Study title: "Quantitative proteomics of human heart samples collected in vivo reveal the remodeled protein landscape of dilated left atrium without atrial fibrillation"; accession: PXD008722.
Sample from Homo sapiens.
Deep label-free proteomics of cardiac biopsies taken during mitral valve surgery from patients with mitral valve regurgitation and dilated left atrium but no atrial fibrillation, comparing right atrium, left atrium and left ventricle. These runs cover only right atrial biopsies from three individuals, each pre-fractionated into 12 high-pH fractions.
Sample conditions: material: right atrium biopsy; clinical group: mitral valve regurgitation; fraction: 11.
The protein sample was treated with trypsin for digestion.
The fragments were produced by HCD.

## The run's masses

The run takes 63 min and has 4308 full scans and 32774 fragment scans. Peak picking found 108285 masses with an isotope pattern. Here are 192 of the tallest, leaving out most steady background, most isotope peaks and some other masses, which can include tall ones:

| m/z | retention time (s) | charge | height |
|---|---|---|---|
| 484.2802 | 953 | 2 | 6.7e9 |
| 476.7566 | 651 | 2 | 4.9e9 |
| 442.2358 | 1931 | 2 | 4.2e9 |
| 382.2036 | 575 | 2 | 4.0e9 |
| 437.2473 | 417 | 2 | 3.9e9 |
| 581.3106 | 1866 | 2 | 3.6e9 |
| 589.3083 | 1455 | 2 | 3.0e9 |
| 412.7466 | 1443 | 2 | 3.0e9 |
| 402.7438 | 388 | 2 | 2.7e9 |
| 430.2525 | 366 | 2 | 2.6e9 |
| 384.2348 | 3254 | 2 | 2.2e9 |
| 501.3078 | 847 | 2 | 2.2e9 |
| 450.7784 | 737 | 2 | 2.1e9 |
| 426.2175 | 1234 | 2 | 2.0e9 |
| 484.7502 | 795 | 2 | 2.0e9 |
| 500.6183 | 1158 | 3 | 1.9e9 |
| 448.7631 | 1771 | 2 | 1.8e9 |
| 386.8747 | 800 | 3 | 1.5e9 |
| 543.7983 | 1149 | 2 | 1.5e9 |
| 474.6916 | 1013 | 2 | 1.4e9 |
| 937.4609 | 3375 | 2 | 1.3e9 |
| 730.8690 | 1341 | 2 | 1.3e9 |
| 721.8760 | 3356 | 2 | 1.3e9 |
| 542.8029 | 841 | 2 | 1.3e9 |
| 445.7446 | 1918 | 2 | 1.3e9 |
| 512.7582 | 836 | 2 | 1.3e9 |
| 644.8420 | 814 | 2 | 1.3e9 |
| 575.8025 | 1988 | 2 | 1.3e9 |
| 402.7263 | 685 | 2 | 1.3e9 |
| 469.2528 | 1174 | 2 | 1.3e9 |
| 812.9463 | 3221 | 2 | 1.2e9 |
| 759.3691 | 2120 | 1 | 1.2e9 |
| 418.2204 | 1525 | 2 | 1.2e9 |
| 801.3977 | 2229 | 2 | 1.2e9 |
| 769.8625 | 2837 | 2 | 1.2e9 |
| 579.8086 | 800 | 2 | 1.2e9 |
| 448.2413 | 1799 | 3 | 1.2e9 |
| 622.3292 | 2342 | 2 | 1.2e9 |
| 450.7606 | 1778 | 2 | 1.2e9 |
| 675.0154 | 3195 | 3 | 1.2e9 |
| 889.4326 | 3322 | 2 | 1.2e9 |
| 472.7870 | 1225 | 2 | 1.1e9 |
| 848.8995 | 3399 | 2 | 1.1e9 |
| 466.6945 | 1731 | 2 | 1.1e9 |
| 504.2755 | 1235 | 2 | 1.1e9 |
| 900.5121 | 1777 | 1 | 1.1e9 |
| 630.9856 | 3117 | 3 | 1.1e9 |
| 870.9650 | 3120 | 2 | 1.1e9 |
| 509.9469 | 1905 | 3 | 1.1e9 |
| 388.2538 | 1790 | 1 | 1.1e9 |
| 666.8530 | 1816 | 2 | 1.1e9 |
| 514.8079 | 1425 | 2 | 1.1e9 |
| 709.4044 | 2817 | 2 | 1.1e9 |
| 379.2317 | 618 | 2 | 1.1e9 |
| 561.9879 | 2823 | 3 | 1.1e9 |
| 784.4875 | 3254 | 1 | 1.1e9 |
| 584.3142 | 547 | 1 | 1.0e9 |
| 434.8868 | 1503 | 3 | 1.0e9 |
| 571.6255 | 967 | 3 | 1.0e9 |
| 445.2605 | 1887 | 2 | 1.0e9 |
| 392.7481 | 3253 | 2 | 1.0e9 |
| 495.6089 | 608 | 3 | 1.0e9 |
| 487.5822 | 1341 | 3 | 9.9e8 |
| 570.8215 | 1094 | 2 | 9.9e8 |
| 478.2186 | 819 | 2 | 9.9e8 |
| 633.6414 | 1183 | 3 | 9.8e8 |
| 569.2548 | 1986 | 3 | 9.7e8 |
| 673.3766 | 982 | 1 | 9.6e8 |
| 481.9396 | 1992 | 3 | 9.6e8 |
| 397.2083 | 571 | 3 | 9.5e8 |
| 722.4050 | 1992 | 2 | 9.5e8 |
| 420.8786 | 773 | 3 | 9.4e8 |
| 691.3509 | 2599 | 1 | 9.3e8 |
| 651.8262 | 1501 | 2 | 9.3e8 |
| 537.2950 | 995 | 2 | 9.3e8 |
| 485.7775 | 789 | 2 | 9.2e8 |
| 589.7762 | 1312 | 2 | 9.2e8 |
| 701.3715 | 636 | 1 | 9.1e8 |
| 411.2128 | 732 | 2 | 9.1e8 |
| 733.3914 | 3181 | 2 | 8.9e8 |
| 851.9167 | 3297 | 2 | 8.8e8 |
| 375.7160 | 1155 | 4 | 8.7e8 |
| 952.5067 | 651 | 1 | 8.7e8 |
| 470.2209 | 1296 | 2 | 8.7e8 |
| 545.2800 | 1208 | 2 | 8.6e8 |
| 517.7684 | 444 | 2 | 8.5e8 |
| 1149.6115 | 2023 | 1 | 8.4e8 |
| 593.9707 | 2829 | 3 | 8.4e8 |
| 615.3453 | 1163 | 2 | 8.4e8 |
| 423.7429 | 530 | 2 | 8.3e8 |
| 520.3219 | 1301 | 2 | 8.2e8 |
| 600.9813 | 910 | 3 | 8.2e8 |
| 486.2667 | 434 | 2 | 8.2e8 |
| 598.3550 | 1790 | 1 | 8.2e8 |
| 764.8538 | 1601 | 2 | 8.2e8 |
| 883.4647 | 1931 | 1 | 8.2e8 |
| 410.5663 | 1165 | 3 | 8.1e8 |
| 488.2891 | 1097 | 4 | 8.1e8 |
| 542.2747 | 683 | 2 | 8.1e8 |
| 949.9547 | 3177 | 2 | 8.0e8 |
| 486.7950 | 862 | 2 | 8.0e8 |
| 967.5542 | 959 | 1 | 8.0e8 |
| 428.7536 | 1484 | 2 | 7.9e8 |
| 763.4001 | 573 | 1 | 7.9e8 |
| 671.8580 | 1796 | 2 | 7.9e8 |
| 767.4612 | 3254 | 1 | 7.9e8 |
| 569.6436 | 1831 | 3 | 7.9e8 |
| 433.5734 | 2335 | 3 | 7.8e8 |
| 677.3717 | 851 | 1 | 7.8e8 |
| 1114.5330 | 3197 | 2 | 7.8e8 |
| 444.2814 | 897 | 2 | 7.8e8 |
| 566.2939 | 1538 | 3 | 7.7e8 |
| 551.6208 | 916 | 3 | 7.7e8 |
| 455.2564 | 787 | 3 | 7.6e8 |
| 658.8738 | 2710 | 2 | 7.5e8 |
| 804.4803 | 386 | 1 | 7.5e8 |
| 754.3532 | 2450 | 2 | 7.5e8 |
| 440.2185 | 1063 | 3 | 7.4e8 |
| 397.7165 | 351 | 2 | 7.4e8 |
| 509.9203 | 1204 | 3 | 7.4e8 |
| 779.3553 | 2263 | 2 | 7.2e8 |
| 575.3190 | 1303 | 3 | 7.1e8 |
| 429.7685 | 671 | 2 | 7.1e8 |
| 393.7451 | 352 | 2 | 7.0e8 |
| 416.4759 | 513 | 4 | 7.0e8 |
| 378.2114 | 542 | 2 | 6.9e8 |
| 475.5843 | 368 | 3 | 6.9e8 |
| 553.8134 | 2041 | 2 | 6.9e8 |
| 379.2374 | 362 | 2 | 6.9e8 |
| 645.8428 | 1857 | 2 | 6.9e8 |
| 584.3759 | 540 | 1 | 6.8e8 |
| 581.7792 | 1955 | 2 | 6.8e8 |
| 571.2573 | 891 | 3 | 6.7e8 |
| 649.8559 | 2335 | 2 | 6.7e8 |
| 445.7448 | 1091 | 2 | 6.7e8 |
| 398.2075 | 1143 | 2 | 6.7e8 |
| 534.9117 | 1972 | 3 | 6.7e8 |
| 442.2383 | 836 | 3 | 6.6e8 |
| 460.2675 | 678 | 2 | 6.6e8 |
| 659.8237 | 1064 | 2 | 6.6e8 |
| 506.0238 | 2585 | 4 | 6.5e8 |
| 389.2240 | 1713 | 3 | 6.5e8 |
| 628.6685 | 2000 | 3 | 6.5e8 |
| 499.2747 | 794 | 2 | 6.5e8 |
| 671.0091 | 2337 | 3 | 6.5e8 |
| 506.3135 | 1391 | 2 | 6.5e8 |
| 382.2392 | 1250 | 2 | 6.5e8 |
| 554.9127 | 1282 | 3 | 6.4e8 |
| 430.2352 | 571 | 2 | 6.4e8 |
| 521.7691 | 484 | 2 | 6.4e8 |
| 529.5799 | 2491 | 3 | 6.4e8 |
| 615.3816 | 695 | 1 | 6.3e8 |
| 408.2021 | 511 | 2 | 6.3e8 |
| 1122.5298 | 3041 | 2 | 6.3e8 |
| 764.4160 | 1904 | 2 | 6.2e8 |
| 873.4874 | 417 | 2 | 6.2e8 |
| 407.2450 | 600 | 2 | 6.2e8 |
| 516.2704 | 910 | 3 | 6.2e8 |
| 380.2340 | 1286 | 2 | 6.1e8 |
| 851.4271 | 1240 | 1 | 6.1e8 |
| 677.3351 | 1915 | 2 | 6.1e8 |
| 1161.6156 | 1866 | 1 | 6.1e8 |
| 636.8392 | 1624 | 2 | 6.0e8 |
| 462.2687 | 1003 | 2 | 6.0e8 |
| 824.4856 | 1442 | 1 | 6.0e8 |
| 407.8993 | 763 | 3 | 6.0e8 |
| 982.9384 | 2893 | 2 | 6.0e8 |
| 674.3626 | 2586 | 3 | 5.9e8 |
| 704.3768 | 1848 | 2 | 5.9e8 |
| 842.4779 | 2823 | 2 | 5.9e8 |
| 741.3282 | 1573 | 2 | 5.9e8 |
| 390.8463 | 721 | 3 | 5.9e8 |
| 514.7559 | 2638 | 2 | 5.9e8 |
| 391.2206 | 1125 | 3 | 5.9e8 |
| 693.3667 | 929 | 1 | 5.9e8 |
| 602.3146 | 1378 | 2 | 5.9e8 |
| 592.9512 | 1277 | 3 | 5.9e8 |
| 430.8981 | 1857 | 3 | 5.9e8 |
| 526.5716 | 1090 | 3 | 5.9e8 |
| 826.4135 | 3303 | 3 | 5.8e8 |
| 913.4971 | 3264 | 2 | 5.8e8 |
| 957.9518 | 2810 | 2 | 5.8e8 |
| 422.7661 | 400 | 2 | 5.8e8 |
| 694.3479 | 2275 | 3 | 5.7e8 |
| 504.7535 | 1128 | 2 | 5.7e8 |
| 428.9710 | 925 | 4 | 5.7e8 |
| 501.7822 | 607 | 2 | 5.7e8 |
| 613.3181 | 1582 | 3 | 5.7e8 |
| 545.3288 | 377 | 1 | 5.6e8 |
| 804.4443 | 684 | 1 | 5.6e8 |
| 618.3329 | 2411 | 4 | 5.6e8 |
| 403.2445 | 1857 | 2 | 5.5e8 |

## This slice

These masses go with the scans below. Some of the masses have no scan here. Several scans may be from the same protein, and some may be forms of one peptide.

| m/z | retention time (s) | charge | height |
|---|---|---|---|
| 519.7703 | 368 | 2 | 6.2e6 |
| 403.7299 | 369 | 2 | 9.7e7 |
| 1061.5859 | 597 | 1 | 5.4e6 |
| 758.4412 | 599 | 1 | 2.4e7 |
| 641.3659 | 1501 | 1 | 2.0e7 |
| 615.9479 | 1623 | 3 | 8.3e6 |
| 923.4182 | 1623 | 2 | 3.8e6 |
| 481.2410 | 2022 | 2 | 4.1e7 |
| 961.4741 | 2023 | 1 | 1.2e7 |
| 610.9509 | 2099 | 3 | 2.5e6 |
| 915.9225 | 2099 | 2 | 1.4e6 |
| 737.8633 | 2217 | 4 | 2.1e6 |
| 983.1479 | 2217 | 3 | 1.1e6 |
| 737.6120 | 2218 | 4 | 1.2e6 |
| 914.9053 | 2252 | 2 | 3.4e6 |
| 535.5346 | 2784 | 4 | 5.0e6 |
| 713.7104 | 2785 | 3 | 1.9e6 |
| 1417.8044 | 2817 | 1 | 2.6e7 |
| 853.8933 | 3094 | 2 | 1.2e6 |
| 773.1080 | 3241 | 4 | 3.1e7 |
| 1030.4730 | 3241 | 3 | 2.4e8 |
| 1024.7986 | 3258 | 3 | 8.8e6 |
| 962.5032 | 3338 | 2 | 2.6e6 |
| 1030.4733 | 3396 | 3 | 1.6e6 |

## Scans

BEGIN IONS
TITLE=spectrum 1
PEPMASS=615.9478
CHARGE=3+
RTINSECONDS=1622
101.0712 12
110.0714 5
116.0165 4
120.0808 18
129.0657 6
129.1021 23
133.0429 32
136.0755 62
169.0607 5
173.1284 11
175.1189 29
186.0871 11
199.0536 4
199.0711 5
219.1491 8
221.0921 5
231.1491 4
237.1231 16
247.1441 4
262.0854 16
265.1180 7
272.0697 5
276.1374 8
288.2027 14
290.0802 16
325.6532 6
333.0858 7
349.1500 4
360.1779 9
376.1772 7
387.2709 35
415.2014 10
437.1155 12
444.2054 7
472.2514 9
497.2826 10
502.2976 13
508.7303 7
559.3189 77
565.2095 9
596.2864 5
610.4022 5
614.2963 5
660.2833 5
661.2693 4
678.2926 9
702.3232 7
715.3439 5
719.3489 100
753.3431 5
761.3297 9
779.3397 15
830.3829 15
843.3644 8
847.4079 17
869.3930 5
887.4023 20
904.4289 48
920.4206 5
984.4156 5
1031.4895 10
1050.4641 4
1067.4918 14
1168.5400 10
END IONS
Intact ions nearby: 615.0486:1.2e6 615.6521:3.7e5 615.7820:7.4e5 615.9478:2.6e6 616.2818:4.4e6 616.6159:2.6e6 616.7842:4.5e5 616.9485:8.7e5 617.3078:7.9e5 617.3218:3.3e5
Assigned peaks: 719.3489: y6; 559.3189: y5; 136.0755: imm. Y; 904.4289: y8; 387.2709: y3; 133.0429: a1; 175.1189: y1; 887.4023: y8-NH3; 847.4079: y7; 262.0854: a2; 237.1231: internal-TY-CO; 290.0802: b2; 830.3829: y7-NH3; 779.3397: b6; 1067.4918: y9; 288.2027: y2; 502.2976: y4; 437.1155: b3; 101.0712: imm. Q; 186.0871: internal-GQ; 415.2014: y7-H2O^2+; 1168.5400: y10; 565.2095: b4; 678.2926: b5; 761.3297: b6-H2O; 360.1779: y6^2+; 276.1374: internal-M(+15.99)K; 444.2054: y8-NH3^2+; 702.3232: y6-NH3; 333.0858: internal-C(+57.02)GD; 265.1180: internal-TY; 272.0697: b2-H2O; 715.3439: b6-CH4SO; 660.2833: b5-H2O; 221.0921: internal-YG; 614.2963: b5-CH4SO; 349.1500: internal-YGQ; 1050.4641: y9-NH3; 661.2693: b5-NH3
Peptide call: C(+57.02)EM(+15.99)KITYGQC(+57.02)GDVLR
ID confidence: 99%
From: Myosin light chain 3 (MYL3, P08590)

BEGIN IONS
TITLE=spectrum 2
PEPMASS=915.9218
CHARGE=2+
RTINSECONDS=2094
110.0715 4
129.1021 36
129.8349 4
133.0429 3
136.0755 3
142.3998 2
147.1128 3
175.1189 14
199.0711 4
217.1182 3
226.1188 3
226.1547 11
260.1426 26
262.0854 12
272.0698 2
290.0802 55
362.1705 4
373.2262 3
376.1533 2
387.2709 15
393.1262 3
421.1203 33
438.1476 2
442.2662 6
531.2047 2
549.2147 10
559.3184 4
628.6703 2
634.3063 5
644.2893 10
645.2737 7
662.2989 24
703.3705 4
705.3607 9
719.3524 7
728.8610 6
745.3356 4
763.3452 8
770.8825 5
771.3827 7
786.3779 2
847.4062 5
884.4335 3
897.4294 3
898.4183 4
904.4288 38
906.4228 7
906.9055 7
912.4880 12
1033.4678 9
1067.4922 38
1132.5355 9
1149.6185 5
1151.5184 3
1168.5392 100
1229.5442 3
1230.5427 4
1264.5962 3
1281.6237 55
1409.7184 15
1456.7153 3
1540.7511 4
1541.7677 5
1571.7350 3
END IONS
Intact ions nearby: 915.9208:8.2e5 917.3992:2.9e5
Assigned peaks: 1168.5392: y10; 1281.6237: y11; 290.0802: b2; 904.4288: y8; 1067.4922: y9; 421.1203: b3; 260.1426: internal-MK; 662.2989: b5; 387.2709: y3; 1409.7184: y12; 175.1189: y1; 262.0854: a2; 644.2893: b5-H2O; 549.2147: b4; 705.3607: y12^2+; 763.3452: b6; 719.3524: y6; 645.2737: b5-NH3; 771.3827: y13^2+ 13C; 906.9055: precursor-NH3^2+; 847.4062: y7; 770.8825: y13^2+; 1541.7677: y13 13C; 634.3063: a5; 1540.7511: y13; 559.3184: y5; 745.3356: b6-H2O; 133.0429: a1; 373.2262: internal-MKI; 393.1262: a3; 1151.5184: y10-NH3; 136.0755: imm. Y; 1264.5962: y11-NH3; 272.0698: b2-H2O; 531.2047: b4-H2O
Peptide call: C(+57.02)EMKITYGQC(+57.02)GDVLR via the M+1 peak
ID confidence: 99%
From: Myosin light chain 3 (MYL3, P08590)

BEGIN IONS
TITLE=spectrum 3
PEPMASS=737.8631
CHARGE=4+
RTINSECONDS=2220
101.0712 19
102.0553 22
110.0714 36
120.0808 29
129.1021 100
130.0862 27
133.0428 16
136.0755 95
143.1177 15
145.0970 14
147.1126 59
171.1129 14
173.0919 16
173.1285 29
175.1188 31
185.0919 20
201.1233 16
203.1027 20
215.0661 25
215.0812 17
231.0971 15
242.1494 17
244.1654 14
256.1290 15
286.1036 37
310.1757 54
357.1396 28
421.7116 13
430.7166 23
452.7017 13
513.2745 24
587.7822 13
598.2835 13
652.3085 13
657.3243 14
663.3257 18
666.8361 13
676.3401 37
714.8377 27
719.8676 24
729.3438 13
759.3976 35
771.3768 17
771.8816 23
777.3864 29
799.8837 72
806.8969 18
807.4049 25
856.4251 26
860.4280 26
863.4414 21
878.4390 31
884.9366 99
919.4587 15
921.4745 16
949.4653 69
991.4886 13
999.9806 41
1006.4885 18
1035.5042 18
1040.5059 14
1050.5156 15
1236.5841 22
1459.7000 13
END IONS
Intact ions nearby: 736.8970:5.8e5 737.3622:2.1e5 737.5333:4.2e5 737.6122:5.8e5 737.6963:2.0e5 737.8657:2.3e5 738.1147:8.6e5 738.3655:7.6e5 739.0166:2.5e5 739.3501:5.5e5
Assigned peaks: 129.1021: y1-H2O; 884.9366: y14^2+; 136.0755: imm. Y; 799.8837: y12^2+; 949.4653: b8; 147.1126: y1; 310.1757: y2; 999.9806: y16^2+; 676.3401: b5; 878.4390: b7; 777.3864: b6; 120.0808: b2-NH3^2+; 130.0862: y1-NH3; 860.4280: b7-H2O; 856.4251: y13^2+; 719.8676: y11^2+; 513.2745: b4; 430.7166: b7-H2O^2+; 102.0553: imm. E; 1236.5841: b11; 185.0919: internal-TT-H2O; 203.1027: internal-TT; 101.0712: imm. Q; 663.3257: y10^2+; 1035.5042: y17^2+; 133.0428: imm. C(cam); 921.4745: a8; 173.0919: internal-TA; 231.0971: internal-TE; 1050.5156: b9; 143.1177: internal-GI-CO; 1040.5059: y8; 171.1129: internal-GI; 145.0970: internal-TA-CO
Peptide call: VREQYTTATEGIC(+57.02)IERPENQYVYK via the M+1 peak
ID confidence: 99%
From: Gamma-sarcoglycan (SGCG, Q13326)

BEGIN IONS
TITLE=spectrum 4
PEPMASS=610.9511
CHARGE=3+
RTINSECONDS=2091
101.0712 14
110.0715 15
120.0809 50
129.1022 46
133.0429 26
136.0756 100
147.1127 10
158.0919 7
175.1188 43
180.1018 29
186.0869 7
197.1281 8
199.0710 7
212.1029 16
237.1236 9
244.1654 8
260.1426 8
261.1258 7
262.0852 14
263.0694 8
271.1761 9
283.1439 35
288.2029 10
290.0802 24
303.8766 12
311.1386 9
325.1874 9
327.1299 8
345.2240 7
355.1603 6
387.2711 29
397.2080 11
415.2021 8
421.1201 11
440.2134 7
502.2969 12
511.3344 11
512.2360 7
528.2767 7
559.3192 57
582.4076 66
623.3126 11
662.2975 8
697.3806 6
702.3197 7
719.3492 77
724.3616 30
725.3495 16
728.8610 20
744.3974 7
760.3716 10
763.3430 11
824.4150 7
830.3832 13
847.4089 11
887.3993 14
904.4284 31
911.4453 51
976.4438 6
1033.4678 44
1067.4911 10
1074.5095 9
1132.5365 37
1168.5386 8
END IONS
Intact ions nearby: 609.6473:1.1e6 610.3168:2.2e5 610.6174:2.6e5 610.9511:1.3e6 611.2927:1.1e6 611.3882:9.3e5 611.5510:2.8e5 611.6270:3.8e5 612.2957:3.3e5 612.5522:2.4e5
Assigned peaks: 136.0756: imm. Y; 719.3492: y6; 559.3192: y5; 175.1188: y1; 904.4284: y8; 387.2711: y3; 133.0429: a1; 290.0802: b2; 887.3993: y8-NH3; 101.0712: imm. Q; 262.0852: a2; 830.3832: y7-NH3; 502.2969: y4; 421.1201: b3; 763.3430: b6; 847.4089: y7; 288.2029: y2; 1067.4911: y9; 271.1761: y2-NH3; 260.1426: internal-MK; 662.2975: b5; 1168.5386: y10; 415.2021: y7-H2O^2+; 702.3197: y6-NH3; 186.0869: internal-GQ; 158.0919: y1-NH3
Peptide call: C(+57.02)EMKITYGQC(+57.02)GDVLR via the M+1 peak
ID confidence: 99%
From: Myosin light chain 3 (MYL3, P08590)

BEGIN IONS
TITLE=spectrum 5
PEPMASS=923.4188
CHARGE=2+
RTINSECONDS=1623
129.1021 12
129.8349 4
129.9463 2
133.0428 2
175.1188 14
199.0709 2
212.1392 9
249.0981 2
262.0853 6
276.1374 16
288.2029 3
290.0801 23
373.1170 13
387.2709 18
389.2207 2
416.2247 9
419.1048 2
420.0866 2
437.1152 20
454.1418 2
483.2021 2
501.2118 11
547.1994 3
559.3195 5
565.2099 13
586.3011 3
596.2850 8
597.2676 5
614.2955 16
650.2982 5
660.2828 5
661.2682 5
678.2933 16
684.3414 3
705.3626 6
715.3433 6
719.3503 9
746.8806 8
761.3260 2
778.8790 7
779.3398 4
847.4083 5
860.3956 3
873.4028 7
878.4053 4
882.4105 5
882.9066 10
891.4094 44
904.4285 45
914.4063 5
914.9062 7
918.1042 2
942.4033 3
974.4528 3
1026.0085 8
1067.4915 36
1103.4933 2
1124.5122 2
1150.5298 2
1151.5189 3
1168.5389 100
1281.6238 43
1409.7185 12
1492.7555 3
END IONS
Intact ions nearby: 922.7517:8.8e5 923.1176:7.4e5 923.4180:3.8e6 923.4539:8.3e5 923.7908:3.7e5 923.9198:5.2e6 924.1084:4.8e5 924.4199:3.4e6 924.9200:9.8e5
Same neutral mass as scan 1, in a different charge state and at about the same time. Recurring here: scan 1's y2, y3, y5, y6, y7, y8, y9 and y10.
Assigned peaks: 1168.5389: y10; 904.4285: y8; 1281.6238: y11; 1067.4915: y9; 290.0801: b2; 437.1152: b3; 387.2709: y3; 276.1374: internal-M(+15.99)K; 678.2933: b5; 614.2955: b5-CH4SO; 175.1188: y1; 373.1170: b3-CH4SO; 565.2099: b4; 1409.7185: y12; 501.2118: b4-CH4SO; 719.3503: y6; 746.8806: y13-CH4SO^2+; 778.8790: y13^2+; 914.9062: precursor-NH3^2+; 705.3626: y12^2+; 262.0853: a2; 715.3433: b6-CH4SO; 847.4083: y7; 660.2828: b5-H2O; 661.2682: b5-NH3; 914.4063: precursor-H2O^2+; 559.3195: y5; 650.2982: a5; 779.3398: b6; 878.4053: b7-CH4SO; 288.2029: y2; 942.4033: b7; 1151.5189: y10-NH3; 1492.7555: y13-CH4SO; 547.1994: b4-H2O; 133.0428: a1; 419.1048: b3-H2O; 389.2207: internal-M(+15.99)KI; 1150.5298: y10-H2O; 761.3260: b6-H2O
Peptide call: C(+57.02)EM(+15.99)KITYGQC(+57.02)GDVLR
ID confidence: 99%
From: Myosin light chain 3 (MYL3, P08590)

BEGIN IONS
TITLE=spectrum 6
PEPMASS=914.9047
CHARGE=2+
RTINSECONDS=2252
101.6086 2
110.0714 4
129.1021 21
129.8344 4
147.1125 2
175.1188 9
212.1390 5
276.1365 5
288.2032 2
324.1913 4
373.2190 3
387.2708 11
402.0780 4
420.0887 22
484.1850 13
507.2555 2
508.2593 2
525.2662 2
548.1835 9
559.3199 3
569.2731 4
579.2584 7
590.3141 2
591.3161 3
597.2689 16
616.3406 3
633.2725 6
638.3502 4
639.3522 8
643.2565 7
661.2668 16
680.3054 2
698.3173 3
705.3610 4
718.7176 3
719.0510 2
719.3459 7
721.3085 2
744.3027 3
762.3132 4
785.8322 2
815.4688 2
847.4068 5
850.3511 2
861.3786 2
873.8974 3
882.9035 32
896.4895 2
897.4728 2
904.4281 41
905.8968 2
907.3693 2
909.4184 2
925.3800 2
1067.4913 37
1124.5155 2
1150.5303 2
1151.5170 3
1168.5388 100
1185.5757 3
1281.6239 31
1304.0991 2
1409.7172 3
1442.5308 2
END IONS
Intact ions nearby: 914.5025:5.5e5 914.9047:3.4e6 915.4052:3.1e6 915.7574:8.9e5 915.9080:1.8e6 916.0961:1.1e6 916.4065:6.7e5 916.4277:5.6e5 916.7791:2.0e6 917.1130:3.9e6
Relative to scan 1, the neutral mass is about 17.03 Da lighter. Recurring here: that scan's y2, y3, y5, y6, y7, y8, y9 and y10. Moved by the same mass: that scan's b3 to 420.0887, b4 to 548.1835, b5 to 661.2668, b6 to 762.3132.
Assigned peaks: 1168.5388: y10; 904.4281: y8; 1067.4913: y9; 882.9035: precursor-CH4SO^2+; 1281.6239: y11; 420.0887: b3; 597.2689: b5-CH4SO; 661.2668: b5; 484.1850: b4-CH4SO; 387.2708: y3; 175.1188: y1; 548.1835: b4; 719.3459: y6; 643.2565: b5-H2O; 633.2725: a5; 847.4068: y7; 276.1365: internal-M(+15.99)K; 402.0780: b3-H2O; 705.3610: y12^2+; 762.3132: b6; 559.3199: y5; 1409.7172: y12; 1151.5170: y10-NH3; 698.3173: b6-CH4SO; 744.3027: b6-H2O; 905.8968: precursor-H2O^2+; 907.3693: b7-H2O; 1150.5303: y10-H2O; 861.3786: b7-CH4SO; 925.3800: b7; 288.2032: y2; 1442.5308: b12
Peptide call: C(+39.99)EM(+15.99)KITYGQC(+57.02)GDVLR
ID confidence: 75%
From: Myosin light chain 3 (MYL3, P08590), if the peptide is right

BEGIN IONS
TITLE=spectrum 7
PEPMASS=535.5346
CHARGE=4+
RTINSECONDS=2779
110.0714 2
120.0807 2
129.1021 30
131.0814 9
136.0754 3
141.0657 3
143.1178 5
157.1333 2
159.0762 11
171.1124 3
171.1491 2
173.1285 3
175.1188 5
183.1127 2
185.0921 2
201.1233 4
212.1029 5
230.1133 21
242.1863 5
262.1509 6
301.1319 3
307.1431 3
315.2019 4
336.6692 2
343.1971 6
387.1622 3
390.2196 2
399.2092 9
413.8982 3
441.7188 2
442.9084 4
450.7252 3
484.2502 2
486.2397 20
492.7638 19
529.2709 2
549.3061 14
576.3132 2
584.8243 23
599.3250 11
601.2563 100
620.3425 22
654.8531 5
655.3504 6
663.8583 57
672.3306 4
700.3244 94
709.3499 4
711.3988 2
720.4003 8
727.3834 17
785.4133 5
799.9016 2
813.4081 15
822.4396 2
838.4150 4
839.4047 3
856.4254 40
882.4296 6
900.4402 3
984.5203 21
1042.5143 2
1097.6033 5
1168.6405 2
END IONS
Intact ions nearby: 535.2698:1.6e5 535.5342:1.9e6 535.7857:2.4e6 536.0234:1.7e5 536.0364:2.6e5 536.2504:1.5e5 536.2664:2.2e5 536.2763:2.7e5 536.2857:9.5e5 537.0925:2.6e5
Assigned peaks: 601.2563: b5; 700.3244: b6; 663.8583: y12^2+; 856.4254: y7; 584.8243: y10^2+; 620.3425: y11^2+; 984.5203: y8; 230.1133: internal-SAA; 492.7638: y8^2+; 727.3834: y6; 813.4081: b7; 549.3061: y9^2+; 599.3250: y5; 159.0762: internal-SA; 399.2092: y3; 131.0814: internal-SA-CO; 720.4003: y13^2+; 262.1509: y2; 343.1971: internal-LSAA; 882.4296: b8-H2O; 655.3504: y12-NH3^2+; 212.1029: internal-SAA-H2O; 242.1863: internal-LK; 1097.6033: y9; 175.1188: y1; 785.4133: a7; 654.8531: y12-H2O^2+; 201.1233: internal-LS; 442.9084: y12^3+; 838.4150: y7-H2O; 672.3306: a6; 900.4402: b8; 839.4047: y7-NH3; 301.1319: b5^2+; 141.0657: internal-SA-H2O; 387.1622: b3; 173.1285: internal-LS-CO; 413.8982: y11^3+; 450.7252: b8^2+; 711.3988: y13-H2O^2+; 1168.6405: y10; 484.2502: y8-NH3^2+; 390.2196: y10^3+; 110.0714: imm. H; 441.7188: b8-H2O^2+; 576.3132: y10-NH3^2+; 183.1127: internal-LS-H2O; 1042.5143: b10
Peptide call: DRDVDVLSAALKEQLSHSR
ID confidence: 99%
From: Mitochondrial potassium channel (CCDC51, Q96ER9)

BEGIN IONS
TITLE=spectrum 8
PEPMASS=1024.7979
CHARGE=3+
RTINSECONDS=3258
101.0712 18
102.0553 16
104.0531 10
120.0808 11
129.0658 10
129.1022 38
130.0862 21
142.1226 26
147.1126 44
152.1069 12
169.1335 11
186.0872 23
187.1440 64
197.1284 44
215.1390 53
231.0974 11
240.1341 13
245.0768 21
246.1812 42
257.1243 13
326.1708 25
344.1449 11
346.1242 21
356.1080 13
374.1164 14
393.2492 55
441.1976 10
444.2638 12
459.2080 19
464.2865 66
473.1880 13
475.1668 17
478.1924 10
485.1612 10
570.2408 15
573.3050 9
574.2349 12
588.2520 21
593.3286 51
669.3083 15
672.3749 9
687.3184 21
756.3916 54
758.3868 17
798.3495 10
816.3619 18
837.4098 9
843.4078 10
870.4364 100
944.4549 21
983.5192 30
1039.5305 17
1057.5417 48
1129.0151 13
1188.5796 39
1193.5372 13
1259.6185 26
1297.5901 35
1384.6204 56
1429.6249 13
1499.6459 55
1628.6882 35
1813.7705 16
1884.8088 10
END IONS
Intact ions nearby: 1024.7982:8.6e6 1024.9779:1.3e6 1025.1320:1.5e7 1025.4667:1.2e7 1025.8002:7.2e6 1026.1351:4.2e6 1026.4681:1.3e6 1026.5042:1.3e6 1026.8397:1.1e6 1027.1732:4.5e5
Assigned peaks: 870.4364: y7; 464.2865: y4; 187.1440: a2; 1384.6204: y12; 1499.6459: y13; 393.2492: y3; 756.3916: y6; 215.1390: b2; 593.3286: y5; 1057.5417: b9; 197.1284: y3^2+; 147.1126: y1; 246.1812: y2; 1188.5796: b10; 129.1022: y1-H2O; 1297.5901: y11; 1628.6882: y14; 983.5192: y8; 1259.6185: b11; 326.1708: b3-H2O; 186.0872: internal-GQ; 245.0768: internal-ED; 944.4549: b8; 687.3184: b6; 130.0862: y1-NH3; 588.2520: b5; 346.1242: internal-TED; 459.2080: b4; 101.0712: imm. Q; 816.3619: b7; 1039.5305: b9-H2O; 475.1668: internal-TEDE; 1813.7705: y16; 102.0553: imm. E; 669.3083: b6-H2O; 570.2408: b5-H2O; 374.1164: internal-EDE; 1193.5372: y21^2+; 257.1243: internal-AGQ; 473.1880: internal-EDEV; 1129.0151: y20^2+; 1429.6249: y25^2+; 356.1080: internal-EDE-H2O; 444.2638: internal-KLMA; 120.0808: imm. F; 344.1449: internal-DEV; 231.0974: internal-TE; 1884.8088: y17; 129.0658: internal-AG; 798.3495: b7-H2O; 441.1976: b4-H2O; 104.0531: imm. M; 478.1924: internal-NYEA
Peptide call: LTEDEVEKLMAGQEDSN(-17.03)GC(+57.02)INYEAFVK
ID confidence: 75%
From: Myosin light chain 3 (MYL3, P08590), if the peptide is right

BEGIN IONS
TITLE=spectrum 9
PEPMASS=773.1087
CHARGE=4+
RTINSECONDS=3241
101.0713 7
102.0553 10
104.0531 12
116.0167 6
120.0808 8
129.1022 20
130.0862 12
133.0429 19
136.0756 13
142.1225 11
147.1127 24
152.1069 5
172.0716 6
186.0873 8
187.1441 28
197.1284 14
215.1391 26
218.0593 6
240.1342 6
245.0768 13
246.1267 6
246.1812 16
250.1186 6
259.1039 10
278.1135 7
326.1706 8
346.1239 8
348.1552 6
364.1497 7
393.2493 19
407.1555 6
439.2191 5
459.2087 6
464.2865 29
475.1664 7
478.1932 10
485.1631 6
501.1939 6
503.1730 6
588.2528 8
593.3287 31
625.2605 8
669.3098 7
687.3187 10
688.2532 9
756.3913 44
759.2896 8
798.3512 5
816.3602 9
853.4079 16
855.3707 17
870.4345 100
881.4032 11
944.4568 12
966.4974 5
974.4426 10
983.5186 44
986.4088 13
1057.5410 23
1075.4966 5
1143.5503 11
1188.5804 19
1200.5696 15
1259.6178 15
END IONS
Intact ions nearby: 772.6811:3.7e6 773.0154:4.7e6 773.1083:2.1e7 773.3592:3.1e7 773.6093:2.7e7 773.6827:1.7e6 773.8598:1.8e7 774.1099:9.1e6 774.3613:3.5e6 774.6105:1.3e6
Assigned peaks: 870.4345: y7; 983.5186: y8; 756.3913: y6; 593.3287: y5; 464.2865: y4; 187.1441: a2; 215.1391: b2; 147.1127: y1; 1057.5410: b9; 129.1022: y1-H2O; 133.0429: imm. C(cam); 393.2493: y3; 1188.5804: b10; 246.1812: y2; 853.4079: y7-NH3; 1259.6178: b11; 1200.5696: y10; 197.1284: y3^2+; 245.0768: internal-ED; 136.0756: imm. Y; 104.0531: imm. M; 130.0862: y1-NH3; 944.4568: b8; 1143.5503: y9; 478.1932: internal-NYEA; 687.3187: b6; 102.0553: imm. E; 259.1039: internal-SNG; 816.3602: b7; 120.0808: imm. F; 326.1706: b3-H2O; 588.2528: b5; 186.0873: internal-GQ; 346.1239: internal-TED; 278.1135: internal-NY; 669.3098: b6-H2O; 101.0713: imm. Q; 364.1497: internal-YEA; 475.1664: internal-TEDE; 459.2087: b4; 218.0593: internal-GC(+57.02); 407.1555: internal-NYE; 250.1186: internal-NY-CO; 172.0716: internal-NG; 348.1552: internal-EAF; 966.4974: y8-NH3; 798.3512: b7-H2O
Peptide call: LTEDEVEKLMAGQEDSNGC(+57.02)INYEAFVK
ID confidence: 99%
From: Myosin light chain 3 (MYL3, P08590)

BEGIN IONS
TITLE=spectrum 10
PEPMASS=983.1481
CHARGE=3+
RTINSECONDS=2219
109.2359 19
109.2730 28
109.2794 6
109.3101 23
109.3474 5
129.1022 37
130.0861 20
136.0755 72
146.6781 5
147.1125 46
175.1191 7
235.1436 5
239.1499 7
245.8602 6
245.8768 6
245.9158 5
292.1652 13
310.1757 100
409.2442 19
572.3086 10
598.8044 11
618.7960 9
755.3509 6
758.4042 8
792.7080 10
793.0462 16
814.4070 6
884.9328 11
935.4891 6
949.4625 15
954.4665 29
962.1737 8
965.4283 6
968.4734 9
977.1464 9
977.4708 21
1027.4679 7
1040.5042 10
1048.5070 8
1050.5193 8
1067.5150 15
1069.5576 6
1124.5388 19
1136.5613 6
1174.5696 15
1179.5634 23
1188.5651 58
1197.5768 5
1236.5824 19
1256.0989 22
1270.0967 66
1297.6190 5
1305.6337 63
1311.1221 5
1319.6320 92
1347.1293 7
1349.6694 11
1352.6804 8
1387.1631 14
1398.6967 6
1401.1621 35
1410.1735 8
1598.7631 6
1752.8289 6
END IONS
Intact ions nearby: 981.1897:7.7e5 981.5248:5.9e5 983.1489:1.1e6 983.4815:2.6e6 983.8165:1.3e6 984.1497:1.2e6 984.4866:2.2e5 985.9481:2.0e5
Assigned peaks: 310.1757: y2; 1319.6320: b22^2+; 136.0755: imm. Y; 1270.0967: b21^2+; 1188.5651: b20^2+; 147.1125: y1; 129.1022: y1-H2O; 1401.1621: b23^2+; 954.4665: b16^2+; 1179.5634: b10; 977.4708: precursor-NH3^3+; 130.0861: y1-NH3; 1236.5824: b11; 1124.5388: b19^2+; 409.2442: y3; 1067.5150: b18^2+; 292.1652: y2-H2O; 598.8044: y9^2+; 884.9328: y14^2+; 1349.6694: b12; 1040.5042: y8; 572.3086: y4; 618.7960: b11^2+; 977.1464: precursor-H2O^3+; 1050.5193: b9; 239.1499: b2-NH3; 1598.7631: y12; 814.4070: y6; 755.3509: b13^2+; 1311.1221: b22-NH3^2+
Peptide call: VREQYTTATEGIC(+57.02)IERPENQYVYK
ID confidence: 99%
From: Gamma-sarcoglycan (SGCG, Q13326)

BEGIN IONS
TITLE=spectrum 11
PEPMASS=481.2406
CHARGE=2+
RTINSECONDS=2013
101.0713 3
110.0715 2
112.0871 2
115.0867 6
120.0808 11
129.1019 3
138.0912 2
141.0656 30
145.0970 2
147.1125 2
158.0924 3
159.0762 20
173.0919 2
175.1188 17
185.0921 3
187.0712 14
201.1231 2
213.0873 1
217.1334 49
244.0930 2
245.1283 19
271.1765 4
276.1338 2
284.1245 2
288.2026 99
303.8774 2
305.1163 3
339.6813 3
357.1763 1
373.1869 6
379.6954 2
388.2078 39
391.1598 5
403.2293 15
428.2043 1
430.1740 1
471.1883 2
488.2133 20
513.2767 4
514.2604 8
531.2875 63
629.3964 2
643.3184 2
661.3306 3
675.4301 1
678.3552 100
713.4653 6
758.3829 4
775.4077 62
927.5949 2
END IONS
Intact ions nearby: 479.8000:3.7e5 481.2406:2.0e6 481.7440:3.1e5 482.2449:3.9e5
Assigned peaks: 678.3552: y5; 288.2026: y2; 531.2875: y4; 775.4077: y6; 217.1334: internal-PF-CO; 388.2078: y6^2+; 488.2133: internal-DPFQ; 159.0762: a2; 245.1283: internal-PF; 175.1188: y1; 403.2293: y3; 187.0712: b2; 120.0808: imm. F; 514.2604: y4-NH3; 373.1869: internal-PFQ; 391.1598: internal-FQD; 758.3829: y6-NH3; 271.1765: y2-NH3; 513.2767: y4-H2O; 185.0921: internal-DP-CO; 661.3306: y5-NH3; 101.0713: imm. Q; 158.0924: y1-NH3; 339.6813: y5^2+; 276.1338: internal-FQ; 379.6954: y6-NH3^2+; 244.0930: internal-QD; 284.1245: b3; 112.0871: imm. R-NH3; 357.1763: internal-QDL; 213.0873: internal-DP
Peptide call: ADPFQDLR
ID confidence: 99%
From: Gamma-sarcoglycan (SGCG, Q13326)

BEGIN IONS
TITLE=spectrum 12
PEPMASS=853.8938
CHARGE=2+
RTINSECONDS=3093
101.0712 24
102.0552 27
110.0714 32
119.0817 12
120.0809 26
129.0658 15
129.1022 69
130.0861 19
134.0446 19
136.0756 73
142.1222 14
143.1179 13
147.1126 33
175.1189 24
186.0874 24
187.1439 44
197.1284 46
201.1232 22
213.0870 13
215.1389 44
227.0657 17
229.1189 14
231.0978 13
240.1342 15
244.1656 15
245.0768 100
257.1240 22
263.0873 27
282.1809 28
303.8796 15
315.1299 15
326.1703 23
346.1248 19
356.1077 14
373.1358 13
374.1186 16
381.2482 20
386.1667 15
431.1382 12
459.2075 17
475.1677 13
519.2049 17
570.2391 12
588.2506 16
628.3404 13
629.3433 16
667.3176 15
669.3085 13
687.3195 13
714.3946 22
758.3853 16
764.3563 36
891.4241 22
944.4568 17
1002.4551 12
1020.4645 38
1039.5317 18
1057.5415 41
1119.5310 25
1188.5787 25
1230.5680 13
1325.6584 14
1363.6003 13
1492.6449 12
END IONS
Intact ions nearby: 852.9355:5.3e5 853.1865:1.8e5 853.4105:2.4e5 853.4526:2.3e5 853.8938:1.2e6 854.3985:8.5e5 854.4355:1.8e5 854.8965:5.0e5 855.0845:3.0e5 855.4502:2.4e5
Relative to scan 9, the neutral mass is about 1382.63 Da lighter. The peaks in common include that scan's b2, b4, b5, b6, b8, b9 and b10.
Assigned peaks: 245.0768: y2-H2O; 197.1284: b2-H2O; 187.1439: a2; 215.1389: b2; 1057.5415: b9; 1020.4645: y9; 102.0552: imm. E; 263.0873: y2; 1119.5310: y10; 1188.5787: b10; 101.0712: imm. Q; 186.0874: internal-GQ; 326.1703: b3-H2O; 891.4241: y8; 257.1240: internal-AGQ; 201.1232: internal-EV-CO; 346.1248: internal-TED; 134.0446: y1; 1039.5317: b9-H2O; 519.2049: y5; 944.4568: b8; 459.2075: b4; 374.1186: y3-NH3; 588.2506: b5; 129.0658: internal-AG; 315.1299: internal-GQE; 386.1667: internal-AGQE; 229.1189: internal-EV; 669.3085: b6-H2O; 231.0978: internal-TE; 1363.6003: y12; 687.3195: b6; 213.0870: internal-TE-H2O; 475.1677: internal-TEDE; 1230.5680: y11-H2O; 373.1358: y3-H2O; 431.1382: y4-NH3; 1002.4551: y9-H2O; 570.2391: b5-H2O; 1492.6449: y13
Peptide call: LTEDEVEKLMAGQED
ID confidence: 99%
From: Myosin light chain 3 (MYL3, P08590)

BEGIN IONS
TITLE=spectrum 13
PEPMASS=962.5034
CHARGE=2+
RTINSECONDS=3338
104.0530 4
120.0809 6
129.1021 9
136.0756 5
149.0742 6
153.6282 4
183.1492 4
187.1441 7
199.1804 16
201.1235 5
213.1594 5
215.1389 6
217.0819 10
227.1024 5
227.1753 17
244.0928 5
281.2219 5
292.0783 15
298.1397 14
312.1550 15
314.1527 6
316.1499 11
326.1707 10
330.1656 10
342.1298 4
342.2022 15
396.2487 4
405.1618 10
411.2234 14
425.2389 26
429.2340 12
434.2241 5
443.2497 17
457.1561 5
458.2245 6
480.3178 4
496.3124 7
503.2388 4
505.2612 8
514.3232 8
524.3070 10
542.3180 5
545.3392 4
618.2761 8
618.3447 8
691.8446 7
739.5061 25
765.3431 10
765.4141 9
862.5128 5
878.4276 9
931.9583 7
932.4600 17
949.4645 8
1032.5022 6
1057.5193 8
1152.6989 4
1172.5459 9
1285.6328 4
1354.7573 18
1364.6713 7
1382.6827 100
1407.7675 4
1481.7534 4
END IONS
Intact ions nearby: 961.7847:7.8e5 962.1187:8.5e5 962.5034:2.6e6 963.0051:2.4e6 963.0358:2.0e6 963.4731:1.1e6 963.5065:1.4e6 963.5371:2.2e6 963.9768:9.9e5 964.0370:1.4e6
Assigned peaks: 1382.6827: y12; 425.2389: b4-H2O; 227.1753: b2; 443.2497: b4; 199.1804: a2; 342.2022: b3; 429.2340: internal-LDTV; 316.1499: y3-NH3; 765.3431: internal-PLDYEF; 524.3070: b5-H2O; 217.0819: internal-DT; 326.1707: internal-PLD; 765.4141: y7; 129.1021: y1-H2O; 1172.5459: y10; 514.3232: a5; 618.2761: internal-PLDYE; 1057.5193: y9; 618.3447: y6; 505.2612: y5; 691.8446: y12^2+; 1364.6713: y12-H2O; 120.0809: imm. F; 136.0756: imm. Y; 542.3180: b5; 434.2241: y4; 201.1235: internal-TV; 1285.6328: y11; 1481.7534: y13
Peptide call: LLDTVPLDYEFLATEGK
ID confidence: 99%
From: V-set and immunoglobulin domain-containing protein 4 (VSIG4, Q9Y279)
Probably mixed in: TLDQISDADNIPGLLVLK/2 at m/z 963.04, with 215.1389: b2; 330.1656: b3; 458.2245: b4; 739.5061: y7; 1152.6989: y11; 1354.7573: y13

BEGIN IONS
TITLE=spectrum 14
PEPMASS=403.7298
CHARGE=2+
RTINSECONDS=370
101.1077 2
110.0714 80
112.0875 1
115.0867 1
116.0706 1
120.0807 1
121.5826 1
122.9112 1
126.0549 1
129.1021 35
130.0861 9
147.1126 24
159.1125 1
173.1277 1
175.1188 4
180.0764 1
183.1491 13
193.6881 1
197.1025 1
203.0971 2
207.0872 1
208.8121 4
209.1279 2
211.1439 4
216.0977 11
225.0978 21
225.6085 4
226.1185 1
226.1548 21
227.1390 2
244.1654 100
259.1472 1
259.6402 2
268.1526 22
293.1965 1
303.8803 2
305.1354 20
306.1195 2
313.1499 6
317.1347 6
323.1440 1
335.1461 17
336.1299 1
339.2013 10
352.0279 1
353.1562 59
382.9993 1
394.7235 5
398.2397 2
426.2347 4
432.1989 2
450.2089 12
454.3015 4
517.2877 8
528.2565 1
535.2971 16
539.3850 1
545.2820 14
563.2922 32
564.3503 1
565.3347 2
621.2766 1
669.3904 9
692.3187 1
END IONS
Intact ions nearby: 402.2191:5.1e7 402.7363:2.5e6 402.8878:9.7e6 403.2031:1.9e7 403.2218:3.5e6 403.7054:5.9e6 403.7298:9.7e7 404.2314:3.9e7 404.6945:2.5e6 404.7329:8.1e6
Assigned peaks: 244.1654: y2; 110.0714: imm. H; 353.1562: b3; 129.1021: y1-H2O; 563.2922: b5; 147.1126: y1; 226.1548: y2-H2O; 225.0978: b2; 335.1461: b3-H2O; 535.2971: a5; 545.2820: b5-H2O; 183.1491: internal-PI-CO; 450.2089: b4; 216.0977: internal-SQ; 339.2013: internal-QPI; 669.3904: y6; 130.0861: y1-NH3; 313.1499: internal-SQP; 394.7235: precursor-H2O^2+; 454.3015: y4; 225.6085: b4^2+; 211.1439: internal-PI; 426.2347: internal-SQPI; 565.3347: y5-NH3; 432.1989: b4-H2O; 101.1077: imm. K; 227.1390: y2-NH3; 336.1299: b3-NH3; 207.0872: b2-H2O; 226.1185: internal-QP; 197.1025: a2
Peptide call: HSQPIPK
ID confidence: 99%
From: Pirin (PIR, O00625)

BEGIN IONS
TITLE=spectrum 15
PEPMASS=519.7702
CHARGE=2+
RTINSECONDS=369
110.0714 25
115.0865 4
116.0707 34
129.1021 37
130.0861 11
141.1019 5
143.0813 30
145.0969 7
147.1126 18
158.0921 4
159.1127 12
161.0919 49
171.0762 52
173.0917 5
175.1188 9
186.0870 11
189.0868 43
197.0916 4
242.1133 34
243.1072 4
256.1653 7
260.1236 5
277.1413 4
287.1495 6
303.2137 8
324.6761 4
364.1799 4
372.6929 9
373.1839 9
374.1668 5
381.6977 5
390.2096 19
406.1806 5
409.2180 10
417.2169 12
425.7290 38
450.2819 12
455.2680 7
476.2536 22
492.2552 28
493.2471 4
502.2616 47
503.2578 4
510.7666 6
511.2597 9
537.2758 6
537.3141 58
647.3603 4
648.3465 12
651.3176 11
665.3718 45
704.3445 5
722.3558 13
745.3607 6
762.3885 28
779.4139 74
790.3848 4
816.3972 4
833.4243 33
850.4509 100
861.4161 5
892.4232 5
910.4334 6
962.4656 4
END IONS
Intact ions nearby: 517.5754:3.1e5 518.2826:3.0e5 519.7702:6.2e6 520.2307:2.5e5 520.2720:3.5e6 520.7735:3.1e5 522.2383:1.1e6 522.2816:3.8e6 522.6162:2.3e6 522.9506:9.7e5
Assigned peaks: 850.4509: y7; 779.4139: y6; 537.3141: y4; 171.0762: b2-H2O; 161.0919: a2; 665.3718: y5; 189.0868: b2; 425.7290: y7^2+; 129.1021: y1-H2O; 242.1133: b3-H2O; 833.4243: y7-NH3; 762.3885: y6-NH3; 476.2536: y8^2+; 390.2096: y6^2+; 147.1126: y1; 450.2819: y3; 648.3465: y5-NH3; 417.2169: y7-NH3^2+; 130.0861: y1-NH3; 186.0870: internal-AN; 511.2597: precursor-NH3^2+; 303.2137: y2; 145.0969: internal-TA-CO; 510.7666: precursor-H2O^2+; 892.4232: b8; 374.1668: b4; 173.0917: internal-TA; 260.1236: b3; 381.6977: y6-NH3^2+; 647.3603: y5-H2O; 158.0921: internal-AN-CO; 243.1072: internal-NQ; 324.6761: y5-NH3^2+
Peptide call: STANQSFRK
ID confidence: 99%
From: Rho-associated protein kinase 1 (ROCK1, Q13464)

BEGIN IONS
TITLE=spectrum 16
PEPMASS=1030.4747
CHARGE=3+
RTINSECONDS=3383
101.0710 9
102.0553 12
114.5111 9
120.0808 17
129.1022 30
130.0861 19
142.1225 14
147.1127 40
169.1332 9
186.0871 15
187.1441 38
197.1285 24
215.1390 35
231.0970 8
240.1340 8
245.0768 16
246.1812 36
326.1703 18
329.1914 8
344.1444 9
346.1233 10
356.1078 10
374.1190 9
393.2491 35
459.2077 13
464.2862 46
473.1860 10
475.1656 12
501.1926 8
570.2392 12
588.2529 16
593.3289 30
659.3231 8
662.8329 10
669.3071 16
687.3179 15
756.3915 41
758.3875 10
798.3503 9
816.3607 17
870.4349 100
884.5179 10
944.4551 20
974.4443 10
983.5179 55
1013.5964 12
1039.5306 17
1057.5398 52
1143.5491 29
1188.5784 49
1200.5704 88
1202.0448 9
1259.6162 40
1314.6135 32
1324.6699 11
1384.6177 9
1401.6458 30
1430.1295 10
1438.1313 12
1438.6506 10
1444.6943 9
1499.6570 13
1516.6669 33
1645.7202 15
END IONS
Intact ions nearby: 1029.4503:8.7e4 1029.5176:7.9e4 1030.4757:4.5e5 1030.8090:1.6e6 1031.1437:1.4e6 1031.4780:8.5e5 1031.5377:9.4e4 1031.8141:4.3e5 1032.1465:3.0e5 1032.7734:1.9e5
The same neutral mass as scan 9, in a different charge state, but 2 min later. Recurring here: that scan's y3^2+, y4, y5, y6, y7, y8, y9 and y10.
Assigned peaks: 870.4349: y7; 1200.5704: y10; 983.5179: y8; 1057.5398: b9; 1188.5784: b10; 464.2862: y4; 756.3915: y6; 147.1127: y1; 1259.6162: b11; 187.1441: a2; 246.1812: y2; 393.2491: y3; 215.1390: b2; 1516.6669: y13; 1314.6135: y11; 593.3289: y5; 129.1022: y1-H2O; 1401.6458: y12; 1143.5491: y9; 197.1285: y3^2+; 944.4551: b8; 130.0861: y1-NH3; 326.1703: b3-H2O; 120.0808: imm. F; 1039.5306: b9-H2O; 816.3607: b7; 245.0768: internal-ED; 588.2529: b5; 669.3071: b6-H2O; 186.0871: internal-GQ; 687.3179: b6; 1645.7202: y14; 1499.6570: y13-NH3; 459.2077: b4; 570.2392: b5-H2O; 475.1656: internal-TEDE; 1438.1313: y25^2+; 102.0553: imm. E; 356.1078: internal-EDE-H2O; 473.1860: internal-EDEV; 346.1233: internal-TED; 1384.6177: y12-NH3; 1202.0448: y21^2+; 798.3503: b7-H2O; 1444.6943: b13; 344.1444: internal-DEV; 101.0710: imm. Q; 374.1190: internal-EDE; 231.0970: internal-TE; 659.3231: a6
Peptide call: LTEDEVEKLMAGQEDSNGC(+57.02)INYEAFVK
ID confidence: 99%
From: Myosin light chain 3 (MYL3, P08590)

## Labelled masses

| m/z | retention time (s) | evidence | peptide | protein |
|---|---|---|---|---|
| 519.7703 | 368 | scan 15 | STANQSFRK | ROCK1 |
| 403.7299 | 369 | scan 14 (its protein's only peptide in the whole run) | HSQPIPK | PIR (rests on one peptide) |
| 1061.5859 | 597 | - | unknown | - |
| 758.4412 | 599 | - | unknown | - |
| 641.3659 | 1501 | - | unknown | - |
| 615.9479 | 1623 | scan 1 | C(+57.02)EM(+15.99)KITYGQC(+57.02)GDVLR | MYL3 |
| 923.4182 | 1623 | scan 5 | C(+57.02)EM(+15.99)KITYGQC(+57.02)GDVLR | MYL3 |
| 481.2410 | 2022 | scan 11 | ADPFQDLR | SGCG |
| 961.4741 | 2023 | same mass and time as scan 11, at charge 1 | ADPFQDLR | SGCG |
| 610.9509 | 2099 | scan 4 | C(+57.02)EMKITYGQC(+57.02)GDVLR via the M+1 peak | MYL3 |
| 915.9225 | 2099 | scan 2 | C(+57.02)EMKITYGQC(+57.02)GDVLR via the M+1 peak | MYL3 |
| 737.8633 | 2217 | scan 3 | VREQYTTATEGIC(+57.02)IERPENQYVYK via the M+1 peak | SGCG |
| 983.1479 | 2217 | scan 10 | VREQYTTATEGIC(+57.02)IERPENQYVYK | SGCG |
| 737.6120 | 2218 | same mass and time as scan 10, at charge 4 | VREQYTTATEGIC(+57.02)IERPENQYVYK | SGCG |
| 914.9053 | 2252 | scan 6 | C(+39.99)EM(+15.99)KITYGQC(+57.02)GDVLR (uncertain) | MYL3, if the peptide is right |
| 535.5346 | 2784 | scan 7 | DRDVDVLSAALKEQLSHSR | CCDC51 |
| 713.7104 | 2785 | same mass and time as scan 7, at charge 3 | DRDVDVLSAALKEQLSHSR | CCDC51 |
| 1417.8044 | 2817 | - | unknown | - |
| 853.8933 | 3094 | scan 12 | LTEDEVEKLMAGQED | MYL3 |
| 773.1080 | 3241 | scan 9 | LTEDEVEKLMAGQEDSNGC(+57.02)INYEAFVK | MYL3 |
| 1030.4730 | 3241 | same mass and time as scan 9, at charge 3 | LTEDEVEKLMAGQEDSNGC(+57.02)INYEAFVK | MYL3 |
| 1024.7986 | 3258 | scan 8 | LTEDEVEKLMAGQEDSN(-17.03)GC(+57.02)INYEAFVK (uncertain) | MYL3, if the peptide is right |
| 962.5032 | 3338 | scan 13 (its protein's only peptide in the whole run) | LLDTVPLDYEFLATEGK | VSIG4 (rests on one peptide) |
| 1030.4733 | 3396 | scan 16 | LTEDEVEKLMAGQEDSNGC(+57.02)INYEAFVK | MYL3 |

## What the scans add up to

- Scans 1, 2, 4, 5, 9, 12 and 16: 3 peptides of Myosin light chain 3 (MYL3, P08590). These scans cover residues 67-81 and 164-190 of its 195 residues. Scans 6 and 8 may belong here too.
- Scans 3, 10 and 11: 2 peptides of Gamma-sarcoglycan (SGCG, Q13326). These scans cover residues 2-25 and 186-193 of its 291 residues.